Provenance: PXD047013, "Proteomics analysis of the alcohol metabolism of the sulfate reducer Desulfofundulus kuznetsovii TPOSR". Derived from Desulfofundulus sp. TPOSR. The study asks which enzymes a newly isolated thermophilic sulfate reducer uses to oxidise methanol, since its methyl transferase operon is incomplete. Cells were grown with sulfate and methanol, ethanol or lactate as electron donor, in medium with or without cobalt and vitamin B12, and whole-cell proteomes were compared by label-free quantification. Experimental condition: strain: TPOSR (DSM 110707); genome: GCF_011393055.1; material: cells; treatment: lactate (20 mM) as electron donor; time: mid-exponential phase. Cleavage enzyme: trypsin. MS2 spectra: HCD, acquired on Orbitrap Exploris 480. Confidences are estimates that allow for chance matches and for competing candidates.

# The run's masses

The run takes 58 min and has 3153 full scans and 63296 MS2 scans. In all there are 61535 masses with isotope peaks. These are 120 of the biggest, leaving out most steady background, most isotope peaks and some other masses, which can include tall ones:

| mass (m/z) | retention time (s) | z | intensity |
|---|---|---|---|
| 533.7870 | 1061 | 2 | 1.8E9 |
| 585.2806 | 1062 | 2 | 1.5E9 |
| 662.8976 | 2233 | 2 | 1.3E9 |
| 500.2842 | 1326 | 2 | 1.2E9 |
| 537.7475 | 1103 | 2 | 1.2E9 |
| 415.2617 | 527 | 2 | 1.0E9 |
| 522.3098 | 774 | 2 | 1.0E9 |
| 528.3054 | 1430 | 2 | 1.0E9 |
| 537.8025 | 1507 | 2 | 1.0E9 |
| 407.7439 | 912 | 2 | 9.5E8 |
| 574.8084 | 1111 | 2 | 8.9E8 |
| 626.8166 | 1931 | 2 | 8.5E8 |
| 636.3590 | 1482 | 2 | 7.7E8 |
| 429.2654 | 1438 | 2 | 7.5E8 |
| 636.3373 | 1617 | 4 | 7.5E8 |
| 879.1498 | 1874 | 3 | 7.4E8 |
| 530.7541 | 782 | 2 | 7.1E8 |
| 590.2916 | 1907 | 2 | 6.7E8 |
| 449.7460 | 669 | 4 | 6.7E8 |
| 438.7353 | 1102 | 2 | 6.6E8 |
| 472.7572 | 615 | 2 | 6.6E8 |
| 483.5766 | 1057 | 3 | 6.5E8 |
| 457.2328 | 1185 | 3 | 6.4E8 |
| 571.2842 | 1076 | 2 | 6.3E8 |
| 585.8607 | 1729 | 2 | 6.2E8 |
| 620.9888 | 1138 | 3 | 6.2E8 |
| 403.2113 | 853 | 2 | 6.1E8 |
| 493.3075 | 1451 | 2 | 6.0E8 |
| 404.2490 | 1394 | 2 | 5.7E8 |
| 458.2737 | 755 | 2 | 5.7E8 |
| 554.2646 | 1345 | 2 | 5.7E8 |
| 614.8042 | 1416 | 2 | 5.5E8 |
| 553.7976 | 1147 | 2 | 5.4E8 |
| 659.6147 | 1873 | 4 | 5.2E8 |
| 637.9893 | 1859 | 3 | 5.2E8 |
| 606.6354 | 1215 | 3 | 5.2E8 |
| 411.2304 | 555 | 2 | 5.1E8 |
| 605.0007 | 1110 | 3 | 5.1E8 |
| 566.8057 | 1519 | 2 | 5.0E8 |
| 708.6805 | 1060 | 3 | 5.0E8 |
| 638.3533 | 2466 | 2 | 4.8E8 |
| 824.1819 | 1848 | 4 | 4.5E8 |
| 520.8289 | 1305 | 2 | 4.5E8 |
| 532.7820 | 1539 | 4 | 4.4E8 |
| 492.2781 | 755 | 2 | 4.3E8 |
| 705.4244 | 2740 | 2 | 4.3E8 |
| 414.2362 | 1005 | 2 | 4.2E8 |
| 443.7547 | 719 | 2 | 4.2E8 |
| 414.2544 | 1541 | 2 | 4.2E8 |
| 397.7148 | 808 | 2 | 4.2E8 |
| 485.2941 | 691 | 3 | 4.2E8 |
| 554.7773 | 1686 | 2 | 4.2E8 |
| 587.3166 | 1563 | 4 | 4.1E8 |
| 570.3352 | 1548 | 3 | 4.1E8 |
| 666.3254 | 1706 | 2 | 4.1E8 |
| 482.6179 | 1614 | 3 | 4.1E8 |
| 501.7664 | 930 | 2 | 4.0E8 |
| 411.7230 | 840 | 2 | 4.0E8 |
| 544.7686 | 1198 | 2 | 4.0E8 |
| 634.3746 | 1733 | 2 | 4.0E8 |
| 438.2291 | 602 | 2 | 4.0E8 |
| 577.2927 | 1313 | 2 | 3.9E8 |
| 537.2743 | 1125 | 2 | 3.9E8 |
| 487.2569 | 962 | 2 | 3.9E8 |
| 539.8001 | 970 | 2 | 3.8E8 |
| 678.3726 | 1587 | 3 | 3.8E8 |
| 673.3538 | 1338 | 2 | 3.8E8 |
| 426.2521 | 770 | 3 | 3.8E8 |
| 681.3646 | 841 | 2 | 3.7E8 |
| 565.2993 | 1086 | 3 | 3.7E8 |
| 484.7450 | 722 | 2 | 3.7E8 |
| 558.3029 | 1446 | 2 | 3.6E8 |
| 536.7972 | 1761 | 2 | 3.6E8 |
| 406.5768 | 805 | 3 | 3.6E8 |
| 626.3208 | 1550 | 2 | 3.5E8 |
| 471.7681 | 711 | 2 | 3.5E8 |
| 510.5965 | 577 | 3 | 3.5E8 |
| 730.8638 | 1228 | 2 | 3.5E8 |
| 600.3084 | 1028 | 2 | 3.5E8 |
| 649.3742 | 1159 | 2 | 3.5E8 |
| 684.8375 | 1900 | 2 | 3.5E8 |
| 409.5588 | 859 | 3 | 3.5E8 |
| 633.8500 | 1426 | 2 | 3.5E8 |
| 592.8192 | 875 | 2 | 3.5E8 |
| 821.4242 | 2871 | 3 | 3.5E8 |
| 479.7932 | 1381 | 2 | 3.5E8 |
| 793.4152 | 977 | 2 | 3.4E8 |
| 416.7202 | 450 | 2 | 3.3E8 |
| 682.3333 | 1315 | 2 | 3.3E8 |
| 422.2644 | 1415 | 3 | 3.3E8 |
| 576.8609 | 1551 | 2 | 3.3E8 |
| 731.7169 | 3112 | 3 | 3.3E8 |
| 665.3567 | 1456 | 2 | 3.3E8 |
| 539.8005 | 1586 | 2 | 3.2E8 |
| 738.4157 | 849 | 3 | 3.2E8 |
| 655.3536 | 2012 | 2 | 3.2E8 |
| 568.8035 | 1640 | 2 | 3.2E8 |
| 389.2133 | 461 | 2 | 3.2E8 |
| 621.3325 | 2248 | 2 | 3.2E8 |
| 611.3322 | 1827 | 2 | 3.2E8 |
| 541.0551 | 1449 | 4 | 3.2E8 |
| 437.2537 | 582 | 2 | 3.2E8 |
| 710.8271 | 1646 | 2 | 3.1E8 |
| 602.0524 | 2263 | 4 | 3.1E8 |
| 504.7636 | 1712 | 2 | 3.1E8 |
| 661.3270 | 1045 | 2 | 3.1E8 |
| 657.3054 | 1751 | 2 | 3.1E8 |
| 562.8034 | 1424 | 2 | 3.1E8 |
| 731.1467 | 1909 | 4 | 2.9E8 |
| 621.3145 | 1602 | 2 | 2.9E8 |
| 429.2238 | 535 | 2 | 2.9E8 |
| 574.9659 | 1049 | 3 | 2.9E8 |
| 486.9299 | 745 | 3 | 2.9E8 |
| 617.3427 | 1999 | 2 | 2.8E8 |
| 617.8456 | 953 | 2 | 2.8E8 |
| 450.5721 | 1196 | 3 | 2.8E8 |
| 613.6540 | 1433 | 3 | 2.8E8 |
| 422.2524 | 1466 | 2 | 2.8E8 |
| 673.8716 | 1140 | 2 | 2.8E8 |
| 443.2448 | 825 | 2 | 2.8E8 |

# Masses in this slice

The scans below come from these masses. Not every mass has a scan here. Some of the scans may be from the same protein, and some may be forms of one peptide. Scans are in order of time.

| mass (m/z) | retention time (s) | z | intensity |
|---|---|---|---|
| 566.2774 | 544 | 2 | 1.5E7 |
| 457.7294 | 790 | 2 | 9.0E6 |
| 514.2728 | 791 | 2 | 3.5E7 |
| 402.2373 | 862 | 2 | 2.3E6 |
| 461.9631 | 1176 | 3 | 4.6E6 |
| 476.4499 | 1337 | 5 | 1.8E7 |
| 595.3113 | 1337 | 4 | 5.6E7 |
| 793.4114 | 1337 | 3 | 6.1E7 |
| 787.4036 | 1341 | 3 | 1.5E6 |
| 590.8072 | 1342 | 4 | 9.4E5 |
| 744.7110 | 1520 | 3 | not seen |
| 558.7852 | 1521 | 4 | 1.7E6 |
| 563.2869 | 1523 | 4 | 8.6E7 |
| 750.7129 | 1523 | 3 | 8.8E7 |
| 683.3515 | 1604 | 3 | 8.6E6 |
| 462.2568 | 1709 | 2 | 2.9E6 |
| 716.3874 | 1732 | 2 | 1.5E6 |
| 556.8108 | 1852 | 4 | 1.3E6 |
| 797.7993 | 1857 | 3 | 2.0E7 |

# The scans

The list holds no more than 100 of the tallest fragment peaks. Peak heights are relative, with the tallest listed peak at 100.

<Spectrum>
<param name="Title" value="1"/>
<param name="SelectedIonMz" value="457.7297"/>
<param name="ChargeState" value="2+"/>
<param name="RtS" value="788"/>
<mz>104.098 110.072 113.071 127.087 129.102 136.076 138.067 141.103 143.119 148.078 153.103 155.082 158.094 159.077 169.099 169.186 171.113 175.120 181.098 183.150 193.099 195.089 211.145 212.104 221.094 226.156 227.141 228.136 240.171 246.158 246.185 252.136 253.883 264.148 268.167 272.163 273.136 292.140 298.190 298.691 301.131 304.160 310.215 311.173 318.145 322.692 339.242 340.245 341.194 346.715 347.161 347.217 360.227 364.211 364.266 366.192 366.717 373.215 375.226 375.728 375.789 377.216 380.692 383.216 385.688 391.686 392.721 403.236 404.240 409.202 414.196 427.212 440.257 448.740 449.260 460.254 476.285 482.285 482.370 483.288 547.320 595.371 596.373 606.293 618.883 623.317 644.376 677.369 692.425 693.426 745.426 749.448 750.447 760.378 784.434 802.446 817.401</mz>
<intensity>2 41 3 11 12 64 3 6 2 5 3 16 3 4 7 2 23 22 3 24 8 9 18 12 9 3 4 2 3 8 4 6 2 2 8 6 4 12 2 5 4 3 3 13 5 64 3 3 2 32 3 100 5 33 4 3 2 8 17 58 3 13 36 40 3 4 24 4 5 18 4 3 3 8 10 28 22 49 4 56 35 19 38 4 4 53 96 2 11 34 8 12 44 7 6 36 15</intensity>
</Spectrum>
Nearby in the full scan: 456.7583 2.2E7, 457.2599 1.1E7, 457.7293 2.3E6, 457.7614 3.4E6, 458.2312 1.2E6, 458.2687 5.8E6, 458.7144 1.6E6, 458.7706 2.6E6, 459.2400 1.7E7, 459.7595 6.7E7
Candidate peptides:
1. PGHYGVER (confidence 99%)
Source protein: Large ribosomal subunit protein uL3 (rplC, A0A1M6G7L0, Desulfofundulus thermosubterraneus)
Peak annotations: {"imm(H)": 110.07, "a_2": 127.09, "imm(Y)": 136.08, "b_2": 155.08, "y_1-NH3": 158.09, "y_1": 175.12, "a_3": 264.15, "b_3": 292.14, "y_2": 304.16, "y_6++": 380.69, "y_3": 403.24, "y_7++": 409.20, "y_4": 460.25, "y_5-NH3": 606.29, "y_5": 623.32, "y_6": 760.38, "y_7": 817.40}

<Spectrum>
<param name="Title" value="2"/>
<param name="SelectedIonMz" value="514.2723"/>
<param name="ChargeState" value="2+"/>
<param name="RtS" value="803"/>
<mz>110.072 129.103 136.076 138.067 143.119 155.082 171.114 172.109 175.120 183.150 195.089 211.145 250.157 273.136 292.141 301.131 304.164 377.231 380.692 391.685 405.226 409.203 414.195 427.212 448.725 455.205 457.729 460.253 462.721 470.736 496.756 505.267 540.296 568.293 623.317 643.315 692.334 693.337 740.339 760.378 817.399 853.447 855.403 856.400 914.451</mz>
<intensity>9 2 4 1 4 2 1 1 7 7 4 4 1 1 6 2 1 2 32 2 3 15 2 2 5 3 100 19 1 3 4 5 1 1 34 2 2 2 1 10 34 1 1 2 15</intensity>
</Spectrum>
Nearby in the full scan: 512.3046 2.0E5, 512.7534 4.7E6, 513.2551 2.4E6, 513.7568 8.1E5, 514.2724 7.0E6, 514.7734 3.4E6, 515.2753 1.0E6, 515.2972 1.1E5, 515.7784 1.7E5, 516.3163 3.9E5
Relative to scan 1, the neutral mass is about 113.09 Da heavier. The two peak together, so the shorter may have broken off the longer in the ion source. Shared peaks include that scan's y_1, y_2, y_4, y_5, y_6, y_6++, y_7 and y_7++. Moved by the same mass: scan 1's b_3 to 405.23 (b_4 here).
Candidate peptides:
1. LPGHYGVER (confidence 99%)
Source protein: Large ribosomal subunit protein uL3 (rplC, A0A1M6G7L0, Desulfofundulus thermosubterraneus)
Peak annotations: {"imm(H)": 110.07, "imm(Y)": 136.08, "int(PG)": 155.08, "y_1": 175.12, "a_2": 183.15, "int(GH)": 195.09, "b_2": 211.15, "b_3-H2O": 250.16, "int(HY-CO)": 273.14, "int(PGH)": 292.14, "int(HY)": 301.13, "y_2": 304.16, "a_4": 377.23, "y_6++": 380.69, "b_4": 405.23, "y_7++": 409.20, "b_8++": 427.21, "y_8-H2O++": 448.73, "int(PGHY)": 455.21, "y_8++": 457.73, "y_4": 460.25, "parent-H2O++": 505.27, "a_5": 540.30, "b_5": 568.29, "y_5": 623.32, "y_6": 760.38, "y_7": 817.40, "y_8": 914.45}

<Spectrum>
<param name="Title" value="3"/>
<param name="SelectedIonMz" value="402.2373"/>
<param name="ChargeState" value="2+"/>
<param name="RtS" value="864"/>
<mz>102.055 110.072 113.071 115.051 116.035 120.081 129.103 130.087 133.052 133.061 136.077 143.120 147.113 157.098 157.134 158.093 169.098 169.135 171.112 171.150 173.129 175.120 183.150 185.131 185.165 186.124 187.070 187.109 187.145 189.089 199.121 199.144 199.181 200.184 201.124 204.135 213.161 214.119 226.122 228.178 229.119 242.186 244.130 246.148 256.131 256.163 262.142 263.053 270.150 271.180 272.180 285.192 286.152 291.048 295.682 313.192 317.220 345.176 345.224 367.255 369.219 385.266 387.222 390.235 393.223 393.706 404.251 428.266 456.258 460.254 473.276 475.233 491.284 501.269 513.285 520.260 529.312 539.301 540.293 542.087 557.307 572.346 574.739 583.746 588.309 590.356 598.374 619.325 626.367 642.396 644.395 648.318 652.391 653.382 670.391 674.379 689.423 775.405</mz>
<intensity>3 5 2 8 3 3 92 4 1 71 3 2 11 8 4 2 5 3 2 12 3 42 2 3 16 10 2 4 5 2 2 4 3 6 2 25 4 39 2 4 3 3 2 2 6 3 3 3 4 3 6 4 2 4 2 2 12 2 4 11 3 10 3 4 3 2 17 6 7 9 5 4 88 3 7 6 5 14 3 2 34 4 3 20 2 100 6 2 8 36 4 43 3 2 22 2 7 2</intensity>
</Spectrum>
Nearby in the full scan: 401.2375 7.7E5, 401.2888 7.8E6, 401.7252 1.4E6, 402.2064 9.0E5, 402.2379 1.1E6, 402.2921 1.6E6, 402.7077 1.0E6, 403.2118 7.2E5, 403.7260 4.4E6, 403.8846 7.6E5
Candidate peptides:
1. GGVVSSLGK (confidence 99%)
Source protein: CTP synthase (pyrG, A0A1M6KBS1, Desulfofundulus thermosubterraneus)
Peak annotations: {"b_2": 115.05, "y_1-H2O": 129.10, "y_1-NH3": 130.09, "y_1": 147.11, "a_3": 186.12, "y_2-NH3": 187.11, "y_2": 204.14, "b_3": 214.12, "y_5++": 246.15, "a_4": 285.19, "y_6++": 295.68, "b_4": 313.19, "y_3": 317.22, "int(SSLG)": 345.18, "y_4-NH3": 387.22, "y_4": 404.25, "y_5-H2O": 473.28, "y_5": 491.28, "y_6-H2O": 572.35, "y_6": 590.36, "y_7": 689.42}

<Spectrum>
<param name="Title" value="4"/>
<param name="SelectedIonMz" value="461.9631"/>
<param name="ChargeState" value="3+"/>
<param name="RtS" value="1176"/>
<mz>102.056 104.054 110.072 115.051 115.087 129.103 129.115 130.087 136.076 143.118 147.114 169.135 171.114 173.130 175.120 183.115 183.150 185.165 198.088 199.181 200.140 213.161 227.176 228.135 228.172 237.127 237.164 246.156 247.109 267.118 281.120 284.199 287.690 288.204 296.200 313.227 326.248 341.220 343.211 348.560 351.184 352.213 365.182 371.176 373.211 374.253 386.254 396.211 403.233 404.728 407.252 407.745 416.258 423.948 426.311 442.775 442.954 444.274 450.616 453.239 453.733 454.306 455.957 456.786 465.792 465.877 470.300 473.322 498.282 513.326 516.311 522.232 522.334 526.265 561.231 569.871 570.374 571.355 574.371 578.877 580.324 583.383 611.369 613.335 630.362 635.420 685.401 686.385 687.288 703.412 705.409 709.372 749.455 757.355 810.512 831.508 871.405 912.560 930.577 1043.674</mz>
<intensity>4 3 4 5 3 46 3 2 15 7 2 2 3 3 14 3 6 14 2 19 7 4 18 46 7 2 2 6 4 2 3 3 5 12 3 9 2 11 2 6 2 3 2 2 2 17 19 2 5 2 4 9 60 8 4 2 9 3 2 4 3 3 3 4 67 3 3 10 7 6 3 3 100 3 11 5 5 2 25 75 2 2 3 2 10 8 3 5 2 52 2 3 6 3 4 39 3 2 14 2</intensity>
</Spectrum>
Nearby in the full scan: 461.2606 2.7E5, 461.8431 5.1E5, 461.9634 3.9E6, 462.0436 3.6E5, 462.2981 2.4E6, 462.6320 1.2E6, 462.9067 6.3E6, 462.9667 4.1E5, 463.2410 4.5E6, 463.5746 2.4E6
Candidate peptides:
1. GGLLLVKETVKAR (confidence 99%)
Source protein: Large ribosomal subunit protein uL3 (rplC, A0A1M6G7L0, Desulfofundulus thermosubterraneus)
Peak annotations: {"imm(E)": 102.06, "b_2": 115.05, "imm(R)": 129.12, "int(GL-CO)": 143.12, "int(GL)": 171.11, "y_1": 175.12, "int(LV-CO)": 185.17, "int(LL-CO)": 199.18, "a_3": 200.14, "int(LV)": 213.16, "int(LL)": 227.18, "b_3": 228.14, "int(VK)": 228.17, "y_4++": 237.16, "y_2": 246.16, "int(GLL)": 284.20, "y_5++": 287.69, "a_4": 313.23, "int(LLV)": 326.25, "b_4": 341.22, "y_6++": 352.21, "y_3": 374.25, "y_10+++": 386.25, "y_7-H2O++": 407.25, "y_7-NH3++": 407.75, "y_7++": 416.26, "y_11+++": 423.95, "a_5": 426.31, "y_12+++": 442.95, "b_5": 454.31, "parent-H2O+++": 455.96, "y_8-H2O++": 456.79, "y_8++": 465.79, "int(LVKE)": 470.30, "y_4": 473.32, "y_9-H2O++": 513.33, "y_9++": 522.33, "b_11++": 569.87, "b_11++ M+1": 570.37, "y_5": 574.37, "y_10++": 578.88, "y_11++": 635.42, "y_6-H2O": 685.40, "y_6-NH3": 686.39, "y_6": 703.41, "b_8": 810.51, "y_7": 831.51, "y_8-H2O": 912.56, "y_8": 930.58}

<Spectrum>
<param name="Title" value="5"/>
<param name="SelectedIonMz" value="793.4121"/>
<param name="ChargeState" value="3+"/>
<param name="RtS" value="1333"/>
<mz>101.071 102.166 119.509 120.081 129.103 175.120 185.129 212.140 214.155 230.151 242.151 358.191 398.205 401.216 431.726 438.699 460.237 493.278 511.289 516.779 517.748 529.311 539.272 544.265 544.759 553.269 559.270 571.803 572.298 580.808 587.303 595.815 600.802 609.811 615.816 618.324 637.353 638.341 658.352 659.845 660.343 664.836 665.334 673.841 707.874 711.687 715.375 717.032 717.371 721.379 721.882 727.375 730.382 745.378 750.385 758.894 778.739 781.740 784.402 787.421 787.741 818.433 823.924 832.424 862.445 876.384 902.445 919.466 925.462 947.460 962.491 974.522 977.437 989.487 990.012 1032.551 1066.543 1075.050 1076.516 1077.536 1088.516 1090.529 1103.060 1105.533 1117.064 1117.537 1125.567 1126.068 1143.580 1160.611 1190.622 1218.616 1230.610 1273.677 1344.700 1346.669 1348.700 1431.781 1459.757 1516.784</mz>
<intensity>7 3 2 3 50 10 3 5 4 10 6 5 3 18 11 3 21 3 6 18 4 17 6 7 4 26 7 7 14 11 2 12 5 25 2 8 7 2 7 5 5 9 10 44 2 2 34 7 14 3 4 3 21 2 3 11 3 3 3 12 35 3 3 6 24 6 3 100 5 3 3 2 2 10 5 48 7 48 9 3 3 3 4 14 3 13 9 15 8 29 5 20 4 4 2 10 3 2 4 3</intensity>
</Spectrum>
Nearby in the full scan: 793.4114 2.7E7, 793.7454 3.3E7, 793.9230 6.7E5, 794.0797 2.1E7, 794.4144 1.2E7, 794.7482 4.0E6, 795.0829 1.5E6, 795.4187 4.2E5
Candidate peptides:
1. KTPERDGYSAIQLGFGEKPER (confidence 99%)
Source protein: Large ribosomal subunit protein uL3 (rplC, A0A1M6G7L0, Desulfofundulus thermosubterraneus)
Peak annotations: {"imm(Q)": 101.07, "imm(F)": 120.08, "y_1": 175.12, "int(AI)": 185.13, "b_2-H2O": 212.14, "int(IQ-CO)": 214.16, "b_2": 230.15, "int(IQ)": 242.15, "y_6++": 358.19, "y_3": 401.22, "y_7++": 431.73, "y_8++": 460.24, "y_9++": 516.78, "b_9++": 517.75, "y_4": 529.31, "b_10-H2O++": 544.27, "b_10-NH3++": 544.76, "b_10++": 553.27, "y_10-H2O++": 571.80, "y_10-NH3++": 572.30, "y_10++": 580.81, "b_11-H2O++": 600.80, "b_11++": 609.81, "y_11++": 637.35, "y_5": 658.35, "b_12-H2O++": 664.84, "b_12-NH3++": 665.33, "b_12++": 673.84, "y_13-NH3++": 707.87, "y_6": 715.38, "y_19+++": 717.03, "y_19+++ M+1": 717.37, "b_13-H2O++": 721.38, "b_13-H2O++ M+1": 721.88, "b_6": 727.38, "b_13++": 730.38, "b_14-NH3++": 750.39, "b_14++": 758.89, "b_7": 784.40, "parent-NH3+++": 787.74, "b_15++": 832.42, "y_7": 862.45, "y_8-NH3": 902.45, "y_8": 919.47, "b_17++": 925.46, "b_8": 947.46, "y_9": 1032.55, "y_19++": 1075.05, "a_10": 1077.54, "b_10": 1105.53, "y_20++": 1125.57, "y_20++ M+1": 1126.07, "y_10-NH3": 1143.58, "y_10": 1160.61, "a_11": 1190.62, "b_11": 1218.62, "b_12": 1346.67, "b_13": 1459.76, "b_14": 1516.78}

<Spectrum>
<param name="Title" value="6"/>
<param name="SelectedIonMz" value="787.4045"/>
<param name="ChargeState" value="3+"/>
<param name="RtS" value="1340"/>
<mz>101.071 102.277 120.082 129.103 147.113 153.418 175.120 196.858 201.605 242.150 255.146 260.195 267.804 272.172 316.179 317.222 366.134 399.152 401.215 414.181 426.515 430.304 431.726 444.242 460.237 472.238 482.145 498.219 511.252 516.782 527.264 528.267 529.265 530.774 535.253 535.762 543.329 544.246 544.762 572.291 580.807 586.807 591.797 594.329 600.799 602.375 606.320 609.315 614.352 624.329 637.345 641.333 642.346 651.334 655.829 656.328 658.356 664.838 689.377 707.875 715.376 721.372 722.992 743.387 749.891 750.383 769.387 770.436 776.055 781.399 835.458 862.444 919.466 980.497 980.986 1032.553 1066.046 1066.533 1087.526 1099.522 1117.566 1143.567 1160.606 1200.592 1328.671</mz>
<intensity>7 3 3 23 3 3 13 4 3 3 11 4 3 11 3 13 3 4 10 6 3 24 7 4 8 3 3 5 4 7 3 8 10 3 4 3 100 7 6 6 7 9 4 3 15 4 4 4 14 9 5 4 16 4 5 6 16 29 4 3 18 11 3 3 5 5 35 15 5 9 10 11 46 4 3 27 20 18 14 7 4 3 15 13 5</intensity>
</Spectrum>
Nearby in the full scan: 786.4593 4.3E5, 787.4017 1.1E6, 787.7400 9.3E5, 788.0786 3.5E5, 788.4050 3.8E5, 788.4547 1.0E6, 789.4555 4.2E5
Candidate peptides:
1. KTPE[Dehydrated]RDGYSAIQLGFGEKPER (confidence 25%)
2. KTPERD[Dehydrated]GYSAIQLGFGEKPER (confidence 25%)
3. KTPERDGYS[Dehydrated]AIQLGFGEKPER (confidence 25%)
4. KT[Dehydrated]PERDGYSAIQLGFGEKPER (confidence 5%)
Source protein: Large ribosomal subunit protein uL3 (rplC, A0A1M6G7L0, Desulfofundulus thermosubterraneus)
Peak annotations for the leading candidate: {"imm(Q)": 101.07, "imm(F)": 120.08, "y_1": 175.12, "int(IQ)": 242.15, "y_3": 401.22, "y_7++": 431.73, "y_8++": 460.24, "y_9++": 516.78, "b_10-H2O++": 535.25, "y_10-NH3++": 572.29, "y_10++": 580.81, "b_11-H2O++": 591.80, "b_5": 594.33, "b_11++": 600.80, "y_11++": 637.35, "y_5-NH3": 641.33, "b_12-H2O++": 655.83, "b_12-NH3++": 656.33, "y_5": 658.36, "b_12++": 664.84, "y_13-NH3++": 707.88, "y_6": 715.38, "b_13++": 721.37, "b_14++": 749.89, "parent-H2O+++": 781.40, "y_7": 862.44, "y_8": 919.47, "b_18++": 980.50, "y_9": 1032.55, "y_19++": 1066.05, "b_10": 1087.53, "y_10-NH3": 1143.57, "y_10": 1160.61, "b_11": 1200.59, "b_12": 1328.67}

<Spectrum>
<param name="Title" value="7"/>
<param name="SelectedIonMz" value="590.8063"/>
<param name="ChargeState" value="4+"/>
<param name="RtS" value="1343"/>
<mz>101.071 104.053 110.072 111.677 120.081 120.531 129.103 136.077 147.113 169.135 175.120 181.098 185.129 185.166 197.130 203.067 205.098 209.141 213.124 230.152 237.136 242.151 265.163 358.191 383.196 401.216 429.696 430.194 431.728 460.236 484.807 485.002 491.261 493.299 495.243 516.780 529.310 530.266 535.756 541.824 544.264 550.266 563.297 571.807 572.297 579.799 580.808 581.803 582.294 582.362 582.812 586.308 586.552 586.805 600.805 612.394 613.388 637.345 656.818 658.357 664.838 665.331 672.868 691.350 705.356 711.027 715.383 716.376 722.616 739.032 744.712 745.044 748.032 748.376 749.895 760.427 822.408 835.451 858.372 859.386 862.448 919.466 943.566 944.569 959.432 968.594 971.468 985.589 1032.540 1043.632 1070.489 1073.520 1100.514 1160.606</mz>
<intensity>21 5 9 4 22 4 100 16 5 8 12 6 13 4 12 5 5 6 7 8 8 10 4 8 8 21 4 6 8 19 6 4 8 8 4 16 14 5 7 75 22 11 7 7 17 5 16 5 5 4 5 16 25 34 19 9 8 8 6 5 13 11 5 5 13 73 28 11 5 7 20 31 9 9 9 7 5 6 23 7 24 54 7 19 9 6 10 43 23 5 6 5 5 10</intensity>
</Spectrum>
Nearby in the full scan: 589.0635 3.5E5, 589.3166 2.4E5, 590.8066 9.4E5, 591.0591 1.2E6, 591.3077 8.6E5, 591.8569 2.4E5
Candidate peptides:
1. KTPERD[Dehydrated]GYSAIQLGFGEKPER (confidence 50%)
2. KTPE[Dehydrated]RDGYSAIQLGFGEKPER (confidence 30%)
3. KTPERDGYS[Dehydrated]AIQLGFGEKPER (confidence 5%)
Source protein: Large ribosomal subunit protein uL3 (rplC, A0A1M6G7L0, Desulfofundulus thermosubterraneus)
Peak annotations for the leading candidate: {"imm(Q)": 101.07, "imm(F)": 120.08, "imm(Y)": 136.08, "y_1": 175.12, "int(AI)": 185.13, "int(GF)": 205.10, "b_2-NH3": 213.12, "b_2": 230.15, "int(IQ)": 242.15, "y_4++": 265.16, "y_6++": 358.19, "y_3": 401.22, "y_7++": 431.73, "y_8++": 460.24, "y_9++": 516.78, "y_4": 529.31, "b_10-NH3++": 535.76, "b_10++": 544.26, "y_10-H2O++": 571.81, "y_10-NH3++": 572.30, "y_10++": 580.81, "parent-H2O++++": 586.31, "parent-NH3++++": 586.55, "parent-NH3++++ M+1": 586.81, "b_11++": 600.81, "y_11++": 637.35, "y_5": 658.36, "b_12++": 664.84, "y_12++": 672.87, "b_6-H2O": 691.35, "y_19+++": 711.03, "y_6": 715.38, "y_13++": 716.38, "y_20+++": 744.71, "y_20+++ M+1": 745.04, "b_7-H2O": 748.38, "b_14++": 749.90, "y_7": 862.45, "y_8": 919.47, "y_9": 1032.54, "b_10-NH3": 1070.49, "y_10": 1160.61}

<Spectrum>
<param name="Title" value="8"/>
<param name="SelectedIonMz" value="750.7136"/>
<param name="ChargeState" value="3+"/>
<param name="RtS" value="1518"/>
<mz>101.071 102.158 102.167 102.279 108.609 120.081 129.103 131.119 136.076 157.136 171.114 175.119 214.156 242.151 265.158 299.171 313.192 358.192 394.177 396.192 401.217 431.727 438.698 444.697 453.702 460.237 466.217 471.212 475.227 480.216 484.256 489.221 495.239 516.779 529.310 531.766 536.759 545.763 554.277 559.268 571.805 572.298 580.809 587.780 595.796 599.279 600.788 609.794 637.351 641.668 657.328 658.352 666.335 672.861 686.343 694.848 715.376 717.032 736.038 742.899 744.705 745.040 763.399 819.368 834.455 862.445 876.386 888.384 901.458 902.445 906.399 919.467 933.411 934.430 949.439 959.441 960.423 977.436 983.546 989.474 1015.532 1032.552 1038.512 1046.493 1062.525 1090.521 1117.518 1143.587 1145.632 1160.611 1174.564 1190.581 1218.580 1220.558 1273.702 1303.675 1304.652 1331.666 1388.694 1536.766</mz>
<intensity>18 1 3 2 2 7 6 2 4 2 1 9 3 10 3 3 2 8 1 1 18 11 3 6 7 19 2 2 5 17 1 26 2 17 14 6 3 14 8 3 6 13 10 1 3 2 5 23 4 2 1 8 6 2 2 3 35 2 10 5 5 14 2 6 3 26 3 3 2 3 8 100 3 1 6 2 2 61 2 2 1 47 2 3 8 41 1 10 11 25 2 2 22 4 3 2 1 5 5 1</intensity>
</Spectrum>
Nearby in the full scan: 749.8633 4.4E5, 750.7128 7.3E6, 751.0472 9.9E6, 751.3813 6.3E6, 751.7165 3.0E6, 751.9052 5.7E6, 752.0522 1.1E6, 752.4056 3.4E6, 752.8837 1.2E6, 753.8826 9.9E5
Compared with scan 5, the neutral mass is about 128.10 Da lighter. Recurring here: that scan's y_8, y_8++, y_9, y_9++, y_10, y_10++, y_11++ and y_19+++. Moved by the same mass, divided by the ion's charge: scan 5's b_6 to 599.28 (b_5 here), b_8 to 819.37 (b_7 here), b_9++ to 453.70 (b_8++ here), b_10 to 977.44 (b_9 here), b_10++ to 489.22 (b_9++ here).
Candidate peptides:
1. TPERDGYSAIQLGFGEKPER (confidence 99%)
Source protein: Large ribosomal subunit protein uL3 (rplC, A0A1M6G7L0, Desulfofundulus thermosubterraneus)
Peak annotations: {"imm(Q)": 101.07, "imm(F)": 120.08, "imm(Y)": 136.08, "a_2": 171.11, "y_1": 175.12, "int(IQ-CO)": 214.16, "int(IQ)": 242.15, "y_4++": 265.16, "int(QLG)": 299.17, "y_6++": 358.19, "y_3": 401.22, "y_7++": 431.73, "b_8-H2O++": 444.70, "b_8++": 453.70, "y_8++": 460.24, "b_9-H2O++": 480.22, "b_4": 484.26, "b_9++": 489.22, "y_9++": 516.78, "y_4": 529.31, "b_10-H2O++": 536.76, "b_10++": 545.76, "y_10-H2O++": 571.81, "y_10-NH3++": 572.30, "y_10++": 580.81, "b_5": 599.28, "b_11-H2O++": 600.79, "b_11++": 609.79, "y_11++": 637.35, "y_17+++": 641.67, "b_12-H2O++": 657.33, "y_5": 658.35, "b_12++": 666.34, "b_13++": 694.85, "y_6": 715.38, "y_19+++": 717.03, "parent-H2O+++": 744.71, "parent-NH3+++": 745.04, "b_7": 819.37, "y_7": 862.45, "b_8-H2O": 888.38, "y_8-H2O": 901.46, "y_8-NH3": 902.45, "b_8": 906.40, "y_8": 919.47, "a_9": 949.44, "b_9": 977.44, "y_9-NH3": 1015.53, "y_9": 1032.55, "b_19++": 1038.51, "a_10": 1062.53, "b_10": 1090.52, "y_10-NH3": 1143.59, "y_10": 1160.61, "a_11": 1190.58, "b_11": 1218.58, "y_11": 1273.70, "a_12": 1303.68, "b_12": 1331.67, "b_13": 1388.69}

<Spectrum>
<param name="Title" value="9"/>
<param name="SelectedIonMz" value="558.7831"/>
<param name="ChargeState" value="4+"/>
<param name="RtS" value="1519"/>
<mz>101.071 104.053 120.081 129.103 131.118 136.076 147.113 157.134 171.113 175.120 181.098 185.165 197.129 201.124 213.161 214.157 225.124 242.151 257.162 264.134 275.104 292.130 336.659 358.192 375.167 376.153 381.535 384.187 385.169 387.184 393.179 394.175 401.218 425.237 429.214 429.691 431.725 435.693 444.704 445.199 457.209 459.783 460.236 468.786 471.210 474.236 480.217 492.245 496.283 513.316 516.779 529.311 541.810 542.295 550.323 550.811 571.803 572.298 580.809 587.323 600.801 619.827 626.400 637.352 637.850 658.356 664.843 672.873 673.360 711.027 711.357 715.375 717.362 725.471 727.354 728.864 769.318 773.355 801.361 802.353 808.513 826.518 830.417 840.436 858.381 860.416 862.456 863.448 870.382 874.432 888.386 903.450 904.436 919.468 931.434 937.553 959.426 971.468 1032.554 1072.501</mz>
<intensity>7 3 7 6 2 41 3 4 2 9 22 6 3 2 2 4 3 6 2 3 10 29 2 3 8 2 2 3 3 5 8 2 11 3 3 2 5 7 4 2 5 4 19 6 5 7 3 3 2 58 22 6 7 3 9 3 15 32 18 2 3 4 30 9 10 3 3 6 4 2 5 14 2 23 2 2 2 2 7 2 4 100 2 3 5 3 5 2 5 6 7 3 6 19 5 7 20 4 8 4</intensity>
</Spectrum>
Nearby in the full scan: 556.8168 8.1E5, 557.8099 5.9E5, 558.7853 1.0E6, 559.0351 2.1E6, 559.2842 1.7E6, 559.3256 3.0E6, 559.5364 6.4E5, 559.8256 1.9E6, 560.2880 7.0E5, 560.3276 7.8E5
Against scan 8, the neutral mass is about 18.02 Da lighter. The peaks in common include that scan's y_7, y_7++, y_8, y_8++, y_9, y_9++, y_10++ and y_11++. Moved by the same mass, divided by the ion's charge: scan 8's b_7 to 801.36, b_8 to 888.39, b_8++ to 444.70, b_9 to 959.43, b_9++ to 480.22.
Candidate peptides:
1. T[Dehydrated]PERDGYSAIQLGFGEKPER (confidence 75%)
2. TPERD[Dehydrated]GYSAIQLGFGEKPER (confidence 5%)
Source protein: Large ribosomal subunit protein uL3 (rplC, A0A1M6G7L0, Desulfofundulus thermosubterraneus), if the peptide is right
Peak annotations for the leading candidate: {"imm(Q)": 101.07, "imm(F)": 120.08, "imm(Y)": 136.08, "int(LG)": 171.11, "y_1": 175.12, "b_2": 181.10, "int(IQ-CO)": 214.16, "int(IQ)": 242.15, "b_3-H2O": 292.13, "y_6++": 358.19, "y_3-NH3": 384.19, "y_3": 401.22, "y_11+++": 425.24, "y_7++": 431.73, "b_8-H2O++": 435.69, "b_8++": 444.70, "y_8++": 460.24, "b_9-H2O++": 471.21, "b_9++": 480.22, "y_9++": 516.78, "y_4": 529.31, "y_10-H2O++": 571.80, "y_10-NH3++": 572.30, "y_10++": 580.81, "y_11++": 637.35, "y_11++ M+1": 637.85, "y_5": 658.36, "y_12++": 672.87, "y_6": 715.38, "b_7": 801.36, "y_7": 862.46, "b_8-H2O": 870.38, "b_8": 888.39, "y_8": 919.47, "a_9": 931.43, "b_9": 959.43, "y_9": 1032.55, "b_10": 1072.50}

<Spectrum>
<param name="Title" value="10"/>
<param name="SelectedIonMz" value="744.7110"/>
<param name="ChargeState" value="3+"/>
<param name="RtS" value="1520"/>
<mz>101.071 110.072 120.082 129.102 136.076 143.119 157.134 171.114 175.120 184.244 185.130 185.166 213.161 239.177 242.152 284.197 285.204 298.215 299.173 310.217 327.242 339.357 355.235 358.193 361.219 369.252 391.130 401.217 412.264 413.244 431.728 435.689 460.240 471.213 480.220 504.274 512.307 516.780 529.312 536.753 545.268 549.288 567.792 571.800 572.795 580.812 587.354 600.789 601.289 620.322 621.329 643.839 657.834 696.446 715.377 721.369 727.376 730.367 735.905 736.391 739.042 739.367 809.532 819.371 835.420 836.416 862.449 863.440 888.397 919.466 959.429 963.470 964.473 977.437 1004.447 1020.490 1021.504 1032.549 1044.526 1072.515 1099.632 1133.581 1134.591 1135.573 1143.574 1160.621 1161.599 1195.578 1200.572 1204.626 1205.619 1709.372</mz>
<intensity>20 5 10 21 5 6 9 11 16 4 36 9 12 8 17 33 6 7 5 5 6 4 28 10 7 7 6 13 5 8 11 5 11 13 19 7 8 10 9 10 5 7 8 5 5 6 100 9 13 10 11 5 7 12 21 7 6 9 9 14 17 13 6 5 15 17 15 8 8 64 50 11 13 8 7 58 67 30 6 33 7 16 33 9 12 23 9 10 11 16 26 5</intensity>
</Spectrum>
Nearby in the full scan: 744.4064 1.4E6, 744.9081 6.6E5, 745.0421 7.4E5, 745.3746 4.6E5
Against scan 8, the neutral mass is about 18.01 Da lighter. Shared peaks include that scan's y_7, y_7++, y_8, y_8++, y_9, y_9++, y_10 and y_10++. Shifted by that mass, divided by the ion's charge: that scan's b_8 to 888.40, b_9 to 959.43, b_9++ to 480.22, b_10 to 1072.52, b_11 to 1200.57.
Candidate peptides:
1. TPERDGYS[Dehydrated]AIQLGFGEKPER (confidence 75%)
2. T[Dehydrated]PERDGYSAIQLGFGEKPER (confidence 5%)
3. TPERD[Dehydrated]GYSAIQLGFGEKPER (confidence 5%)
Source protein: Large ribosomal subunit protein uL3 (rplC, A0A1M6G7L0, Desulfofundulus thermosubterraneus)
Peak annotations for the leading candidate: {"imm(Q)": 101.07, "imm(F)": 120.08, "imm(Y)": 136.08, "a_2": 171.11, "y_1": 175.12, "int(QLG)": 299.17, "int(IQL)": 355.24, "y_6++": 358.19, "y_3": 401.22, "y_7++": 431.73, "b_8-H2O++": 435.69, "y_8++": 460.24, "b_9-H2O++": 471.21, "b_9++": 480.22, "y_9++": 516.78, "y_4": 529.31, "y_10-H2O++": 571.80, "y_10++": 580.81, "b_11++": 600.79, "b_11++ M+1": 601.29, "y_6": 715.38, "parent-NH3+++": 739.04, "b_7": 819.37, "y_7": 862.45, "b_8": 888.40, "y_8": 919.47, "b_9": 959.43, "b_19-H2O++": 1020.49, "y_9": 1032.55, "b_10": 1072.52, "y_10": 1160.62, "b_11": 1200.57}

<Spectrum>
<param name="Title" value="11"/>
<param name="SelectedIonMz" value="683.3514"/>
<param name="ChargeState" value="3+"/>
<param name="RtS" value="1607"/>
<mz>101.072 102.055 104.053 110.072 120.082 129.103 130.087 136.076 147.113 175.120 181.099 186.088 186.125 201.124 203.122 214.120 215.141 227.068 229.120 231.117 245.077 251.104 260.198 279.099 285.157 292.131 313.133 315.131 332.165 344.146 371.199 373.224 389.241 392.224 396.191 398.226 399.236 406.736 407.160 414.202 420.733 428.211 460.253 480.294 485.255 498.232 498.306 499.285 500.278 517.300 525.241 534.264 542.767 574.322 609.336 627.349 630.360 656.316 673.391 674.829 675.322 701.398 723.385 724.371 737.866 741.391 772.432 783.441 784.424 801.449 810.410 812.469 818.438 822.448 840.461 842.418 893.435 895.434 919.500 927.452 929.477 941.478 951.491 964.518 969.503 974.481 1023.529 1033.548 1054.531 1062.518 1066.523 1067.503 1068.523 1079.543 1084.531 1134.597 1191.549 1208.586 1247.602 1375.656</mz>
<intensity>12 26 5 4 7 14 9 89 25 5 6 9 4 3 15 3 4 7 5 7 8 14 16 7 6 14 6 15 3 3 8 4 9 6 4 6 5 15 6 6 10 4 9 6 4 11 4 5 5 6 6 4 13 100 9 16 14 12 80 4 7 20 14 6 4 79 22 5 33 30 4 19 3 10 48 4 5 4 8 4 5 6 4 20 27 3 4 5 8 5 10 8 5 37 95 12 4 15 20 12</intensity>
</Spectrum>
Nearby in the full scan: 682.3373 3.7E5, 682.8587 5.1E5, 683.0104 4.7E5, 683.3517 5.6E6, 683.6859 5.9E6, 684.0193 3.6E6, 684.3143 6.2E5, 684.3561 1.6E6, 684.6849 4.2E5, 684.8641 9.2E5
Candidate peptides:
1. ELRVENVEDYQVGQEIK (confidence 99%)
Source protein: Large ribosomal subunit protein uL3 (rplC, A0A1M6G7L0, Desulfofundulus thermosubterraneus)
Peak annotations: {"imm(Q)": 101.07, "a_1": 102.06, "y_1-H2O": 129.10, "y_1-NH3": 130.09, "imm(Y)": 136.08, "y_1": 147.11, "int(GQ)": 186.09, "int(NV-CO)": 186.13, "int(VE-CO)": 201.12, "int(NV)": 214.12, "a_2": 215.14, "int(ED-H2O)": 227.07, "int(VE)": 229.12, "int(ED)": 245.08, "int(DY-CO)": 251.10, "y_2": 260.20, "int(DY)": 279.10, "int(QVG)": 285.16, "int(YQ)": 292.13, "int(GQE)": 315.13, "int(VED)": 344.15, "b_6++": 371.20, "y_3": 389.24, "y_7-H2O++": 392.22, "b_3": 399.24, "int(DYQ)": 407.16, "int(VGQE)": 414.20, "b_7++": 420.73, "b_4-H2O": 480.29, "b_8++": 485.26, "b_4": 498.31, "y_4-H2O": 499.29, "y_4-NH3": 500.28, "y_4": 517.30, "b_9++": 542.77, "y_5": 574.32, "b_5-H2O": 609.34, "b_5": 627.35, "y_6": 673.39, "b_6-H2O": 723.39, "b_6-NH3": 724.37, "b_12++": 737.87, "b_6": 741.39, "y_7-H2O": 783.44, "y_7-NH3": 784.42, "y_7": 801.45, "a_7": 812.47, "b_7-H2O": 822.45, "b_7": 840.46, "b_8-H2O": 951.49, "y_8": 964.52, "b_8": 969.50, "y_9-NH3": 1062.52, "b_9-H2O": 1066.52, "b_9-NH3": 1067.50, "y_9": 1079.54, "b_9": 1084.53, "y_10-NH3": 1191.55, "y_10": 1208.59, "b_10": 1247.60, "b_11": 1375.66}

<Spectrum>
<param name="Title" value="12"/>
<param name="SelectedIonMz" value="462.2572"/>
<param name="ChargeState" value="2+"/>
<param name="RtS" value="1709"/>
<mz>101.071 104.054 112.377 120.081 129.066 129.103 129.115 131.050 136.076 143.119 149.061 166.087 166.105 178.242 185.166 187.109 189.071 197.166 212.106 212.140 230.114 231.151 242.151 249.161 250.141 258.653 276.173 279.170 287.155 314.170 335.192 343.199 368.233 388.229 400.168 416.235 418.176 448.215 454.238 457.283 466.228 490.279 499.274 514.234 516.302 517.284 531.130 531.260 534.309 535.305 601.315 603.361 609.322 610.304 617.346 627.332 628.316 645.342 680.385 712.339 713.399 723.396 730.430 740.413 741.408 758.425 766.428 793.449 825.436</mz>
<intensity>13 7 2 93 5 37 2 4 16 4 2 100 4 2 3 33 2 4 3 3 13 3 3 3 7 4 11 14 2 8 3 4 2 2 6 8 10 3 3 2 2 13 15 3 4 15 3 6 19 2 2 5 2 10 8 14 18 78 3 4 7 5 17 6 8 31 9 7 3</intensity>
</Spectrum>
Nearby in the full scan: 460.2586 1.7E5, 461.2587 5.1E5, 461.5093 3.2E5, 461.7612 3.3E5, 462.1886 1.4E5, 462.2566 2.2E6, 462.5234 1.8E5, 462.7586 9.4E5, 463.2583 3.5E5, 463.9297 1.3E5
Candidate peptides:
1. KVGMTQIF (confidence 95%)
Source protein: Large ribosomal subunit protein uL3 (rplC, A0A1M6G7L0, Desulfofundulus thermosubterraneus)
Peak annotations: {"imm(Q)": 101.07, "imm(M)": 104.05, "imm(F)": 120.08, "y_1": 166.09, "int(GM)": 189.07, "int(TQ-H2O)": 212.11, "int(TQ)": 230.11, "int(QI)": 242.15, "b_5-H2O++": 250.14, "y_2": 279.17, "b_6-H2O++": 314.17, "int(TQI)": 343.20, "b_4": 416.24, "int(GMTQ)": 418.18, "b_5-H2O": 499.27, "b_5": 517.28, "a_6": 617.35, "b_6-H2O": 627.33, "b_6-NH3": 628.32, "b_6": 645.34, "a_7": 730.43, "b_7-H2O": 740.41, "b_7": 758.43}

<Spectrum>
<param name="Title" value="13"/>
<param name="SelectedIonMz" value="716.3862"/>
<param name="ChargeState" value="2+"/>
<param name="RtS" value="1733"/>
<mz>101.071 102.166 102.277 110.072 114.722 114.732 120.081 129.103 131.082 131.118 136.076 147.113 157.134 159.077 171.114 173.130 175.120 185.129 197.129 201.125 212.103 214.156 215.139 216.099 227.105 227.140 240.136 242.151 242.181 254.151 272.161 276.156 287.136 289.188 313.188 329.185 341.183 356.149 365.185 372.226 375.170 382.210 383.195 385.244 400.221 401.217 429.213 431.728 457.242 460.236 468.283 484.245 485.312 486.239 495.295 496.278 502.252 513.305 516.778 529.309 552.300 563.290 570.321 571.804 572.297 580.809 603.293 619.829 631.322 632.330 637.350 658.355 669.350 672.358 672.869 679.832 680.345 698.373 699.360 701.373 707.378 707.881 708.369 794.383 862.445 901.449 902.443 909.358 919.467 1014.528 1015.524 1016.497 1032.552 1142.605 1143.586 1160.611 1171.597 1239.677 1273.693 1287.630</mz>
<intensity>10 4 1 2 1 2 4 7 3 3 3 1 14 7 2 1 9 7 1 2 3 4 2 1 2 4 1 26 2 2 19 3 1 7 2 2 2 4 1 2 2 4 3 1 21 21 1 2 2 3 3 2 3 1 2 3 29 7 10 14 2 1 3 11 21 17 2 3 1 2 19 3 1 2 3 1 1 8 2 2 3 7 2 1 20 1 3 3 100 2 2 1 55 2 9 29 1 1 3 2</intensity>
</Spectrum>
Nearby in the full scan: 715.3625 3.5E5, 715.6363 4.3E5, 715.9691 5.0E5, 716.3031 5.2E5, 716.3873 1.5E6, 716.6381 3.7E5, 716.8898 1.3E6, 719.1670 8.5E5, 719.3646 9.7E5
Relative to scan 8, this peptide measures about 818.36 Da lighter. Recurring here: that scan's y_8, y_8++, y_9, y_9++, y_10, y_10++, y_11 and y_11++. Moved by the same mass: scan 8's b_9 to 159.08 (b_2 here), b_10 to 272.16 (b_3 here), b_11 to 400.22 (b_4 here), b_12 to 513.31 (b_5 here).
Candidate peptides:
1. SAIQLGFGEKPER (confidence 99%)
Source protein: Large ribosomal subunit protein uL3 (rplC, A0A1M6G7L0, Desulfofundulus thermosubterraneus)
Peak annotations: {"imm(Q)": 101.07, "imm(F)": 120.08, "a_2": 131.08, "int(AI-CO)": 157.13, "b_2": 159.08, "int(LG)": 171.11, "y_1": 175.12, "int(AI)": 185.13, "int(IQ-CO)": 214.16, "int(PE)": 227.11, "int(IQ)": 242.15, "b_3-H2O": 254.15, "b_3": 272.16, "y_2-NH3": 287.14, "int(AIQ)": 313.19, "a_4": 372.23, "b_4-H2O": 382.21, "b_4-NH3": 383.20, "b_4": 400.22, "y_3": 401.22, "y_7++": 431.73, "y_8++": 460.24, "int(EKPE)": 484.25, "a_5": 485.31, "b_5-H2O": 495.30, "b_5-NH3": 496.28, "b_5": 513.31, "y_9++": 516.78, "y_4": 529.31, "y_10-H2O++": 571.80, "y_10-NH3++": 572.30, "y_10++": 580.81, "y_11++": 637.35, "y_5": 658.36, "y_12++": 672.87, "parent-H2O++": 707.38, "y_7": 862.45, "y_8-H2O": 901.45, "y_8-NH3": 902.44, "y_8": 919.47, "b_10-NH3": 1014.53, "y_9-NH3": 1015.52, "y_9": 1032.55, "y_10-H2O": 1142.61, "y_10-NH3": 1143.59, "y_10": 1160.61, "y_11": 1273.69}

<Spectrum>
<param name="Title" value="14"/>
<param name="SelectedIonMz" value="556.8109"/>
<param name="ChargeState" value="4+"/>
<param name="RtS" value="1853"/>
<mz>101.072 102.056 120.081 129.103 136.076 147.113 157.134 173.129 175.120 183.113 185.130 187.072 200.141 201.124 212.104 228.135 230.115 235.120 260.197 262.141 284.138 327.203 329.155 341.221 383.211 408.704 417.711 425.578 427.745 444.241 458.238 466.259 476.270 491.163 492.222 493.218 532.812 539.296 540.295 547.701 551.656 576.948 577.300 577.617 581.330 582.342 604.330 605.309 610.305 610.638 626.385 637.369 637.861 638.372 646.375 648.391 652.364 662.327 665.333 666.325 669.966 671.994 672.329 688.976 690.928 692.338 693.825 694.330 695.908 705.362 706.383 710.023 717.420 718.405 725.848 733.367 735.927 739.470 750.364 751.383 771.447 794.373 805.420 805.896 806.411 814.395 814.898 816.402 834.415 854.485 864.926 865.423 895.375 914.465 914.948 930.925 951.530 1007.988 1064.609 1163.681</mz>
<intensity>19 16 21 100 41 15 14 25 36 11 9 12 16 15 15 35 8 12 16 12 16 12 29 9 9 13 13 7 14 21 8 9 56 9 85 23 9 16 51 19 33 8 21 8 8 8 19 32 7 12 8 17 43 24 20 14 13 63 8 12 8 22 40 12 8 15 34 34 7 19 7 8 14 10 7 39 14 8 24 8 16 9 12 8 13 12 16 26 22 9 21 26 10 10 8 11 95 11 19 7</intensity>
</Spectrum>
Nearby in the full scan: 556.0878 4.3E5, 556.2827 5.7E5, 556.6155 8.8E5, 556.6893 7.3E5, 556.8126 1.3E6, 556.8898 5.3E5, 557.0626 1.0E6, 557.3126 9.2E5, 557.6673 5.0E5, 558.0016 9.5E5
Candidate peptides:
1. RGDYLGATVQVIPHITNEIK (confidence 99%)
Source protein: CTP synthase (pyrG, A0A1M6KBS1, Desulfofundulus thermosubterraneus)
Peak annotations: {"imm(Q)": 101.07, "imm(E)": 102.06, "y_1-H2O": 129.10, "imm(Y)": 136.08, "y_1": 147.11, "int(GAT-H2O)": 212.10, "int(GAT)": 230.12, "y_2": 260.20, "int(VQV)": 327.20, "b_3": 329.16, "int(QVI)": 341.22, "b_8-H2O++": 408.70, "b_8++": 417.71, "y_7++": 427.75, "b_9-H2O++": 458.24, "y_8++": 476.27, "b_4": 492.22, "y_9++": 532.81, "y_10++": 582.34, "y_5": 604.33, "b_5": 605.31, "y_11-H2O++": 637.37, "y_11-NH3++": 637.86, "y_11++": 646.38, "b_6": 662.33, "int(PHITNE)": 692.34, "y_12++": 695.91, "y_6": 717.42, "b_7": 733.37, "b_8-H2O": 816.40, "b_8": 834.42, "y_7": 854.49, "y_8": 951.53, "y_9": 1064.61, "y_10": 1163.68}

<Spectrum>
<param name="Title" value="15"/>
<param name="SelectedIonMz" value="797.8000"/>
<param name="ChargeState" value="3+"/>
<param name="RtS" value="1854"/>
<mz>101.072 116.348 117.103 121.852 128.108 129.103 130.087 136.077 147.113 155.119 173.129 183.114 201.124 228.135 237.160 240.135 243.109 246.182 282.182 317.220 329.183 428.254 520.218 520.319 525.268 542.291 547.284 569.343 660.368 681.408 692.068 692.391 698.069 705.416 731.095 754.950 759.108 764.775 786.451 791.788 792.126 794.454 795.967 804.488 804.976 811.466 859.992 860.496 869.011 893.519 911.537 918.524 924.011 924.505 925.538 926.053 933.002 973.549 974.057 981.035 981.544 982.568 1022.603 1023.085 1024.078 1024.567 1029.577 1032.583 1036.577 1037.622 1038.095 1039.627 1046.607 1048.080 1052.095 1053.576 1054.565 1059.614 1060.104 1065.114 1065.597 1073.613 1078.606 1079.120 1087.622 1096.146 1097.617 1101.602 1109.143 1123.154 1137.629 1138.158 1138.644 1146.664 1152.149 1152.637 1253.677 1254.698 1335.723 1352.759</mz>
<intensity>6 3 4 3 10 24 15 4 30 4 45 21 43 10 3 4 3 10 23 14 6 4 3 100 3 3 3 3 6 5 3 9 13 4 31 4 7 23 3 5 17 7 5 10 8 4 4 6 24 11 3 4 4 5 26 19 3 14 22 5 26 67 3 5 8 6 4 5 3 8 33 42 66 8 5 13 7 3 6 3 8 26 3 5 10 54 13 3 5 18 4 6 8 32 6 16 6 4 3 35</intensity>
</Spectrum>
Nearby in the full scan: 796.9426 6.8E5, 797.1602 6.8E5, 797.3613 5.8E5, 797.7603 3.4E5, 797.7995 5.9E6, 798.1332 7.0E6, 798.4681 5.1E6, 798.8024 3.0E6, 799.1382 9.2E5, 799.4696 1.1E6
Candidate peptides:
1. VTVQNLEVVRVDPERNLLAVK (confidence 99%)
Source protein: Large ribosomal subunit protein uL3 (rplC, A0A1M6G7L0, Desulfofundulus thermosubterraneus)
Peak annotations: {"imm(Q)": 101.07, "y_1-H2O": 129.10, "y_1-NH3": 130.09, "y_1": 147.11, "a_2": 173.13, "b_2-H2O": 183.11, "b_2": 201.12, "int(VQ)": 228.14, "int(QN)": 243.11, "y_2": 246.18, "b_3-H2O": 282.18, "y_3": 317.22, "int(TVQ)": 329.18, "b_4": 428.25, "y_9++": 520.32, "b_5-NH3": 525.27, "b_5": 542.29, "y_18+++": 698.07, "y_12++": 705.42, "y_19+++": 731.10, "y_13++": 754.95, "y_20+++": 764.78, "parent-H2O+++": 791.79, "parent-NH3+++": 792.13, "y_14-NH3++": 795.97, "y_14++": 804.49, "y_15-H2O++": 859.99, "y_15-NH3++": 860.50, "y_15++": 869.01, "y_16++": 925.54, "y_17-NH3++": 974.06, "b_17++": 981.54, "b_9": 982.57, "y_9-NH3": 1022.60, "b_18-NH3++": 1029.58, "b_18++": 1038.10, "y_9": 1039.63, "y_18++": 1046.61, "b_19-NH3++": 1065.11, "b_19++": 1073.61, "y_19-NH3++": 1087.62, "y_19++": 1096.15, "b_20++": 1123.15, "y_10-NH3": 1137.63, "y_20-NH3++": 1138.16, "b_10": 1138.64, "y_20++": 1146.66, "b_12-NH3": 1335.72, "b_12": 1352.76}

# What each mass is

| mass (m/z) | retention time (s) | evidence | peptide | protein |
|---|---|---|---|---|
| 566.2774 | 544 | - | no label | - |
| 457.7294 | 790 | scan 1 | PGHYGVER | rplC |
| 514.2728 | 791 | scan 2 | LPGHYGVER | rplC |
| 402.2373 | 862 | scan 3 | GGVVSSLGK | pyrG |
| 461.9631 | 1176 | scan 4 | GGLLLVKETVKAR | rplC |
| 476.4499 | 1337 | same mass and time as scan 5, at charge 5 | KTPERDGYSAIQLGFGEKPER | rplC |
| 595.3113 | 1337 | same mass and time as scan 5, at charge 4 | KTPERDGYSAIQLGFGEKPER | rplC |
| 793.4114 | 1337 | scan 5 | KTPERDGYSAIQLGFGEKPER | rplC |
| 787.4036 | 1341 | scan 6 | KTPE[Dehydrated]RDGYSAIQLGFGEKPER (site uncertain) | rplC |
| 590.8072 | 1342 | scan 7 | KTPERD[Dehydrated]GYSAIQLGFGEKPER (site uncertain) | rplC |
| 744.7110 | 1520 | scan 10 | TPERDGYS[Dehydrated]AIQLGFGEKPER (site uncertain) | rplC |
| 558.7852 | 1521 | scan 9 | T[Dehydrated]PERDGYSAIQLGFGEKPER (uncertain) | rplC, if the peptide is right |
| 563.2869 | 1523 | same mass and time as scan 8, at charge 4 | TPERDGYSAIQLGFGEKPER | rplC |
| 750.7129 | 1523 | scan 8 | TPERDGYSAIQLGFGEKPER | rplC |
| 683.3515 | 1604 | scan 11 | ELRVENVEDYQVGQEIK | rplC |
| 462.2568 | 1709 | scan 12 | KVGMTQIF | rplC |
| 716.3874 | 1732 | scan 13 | SAIQLGFGEKPER | rplC |
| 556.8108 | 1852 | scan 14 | RGDYLGATVQVIPHITNEIK | pyrG |
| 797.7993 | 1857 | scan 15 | VTVQNLEVVRVDPERNLLAVK | rplC |

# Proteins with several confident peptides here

- Scans 1, 2, 4, 5, 6, 7, 8, 10, 11, 12, 13 and 15: 9 peptides of Large ribosomal subunit protein uL3 (rplC, A0A1M6G7L0, Desulfofundulus thermosubterraneus). These scans cover residues 9-16, 39-59, 82-98, 160-189 and 197-209 of its 209 residues. Scan 9 may belong here too.
- Scans 3 and 14: 2 peptides of CTP synthase (pyrG, A0A1M6KBS1, Desulfofundulus thermosubterraneus). These scans cover residues 9-17 and 104-123 of its 536 residues.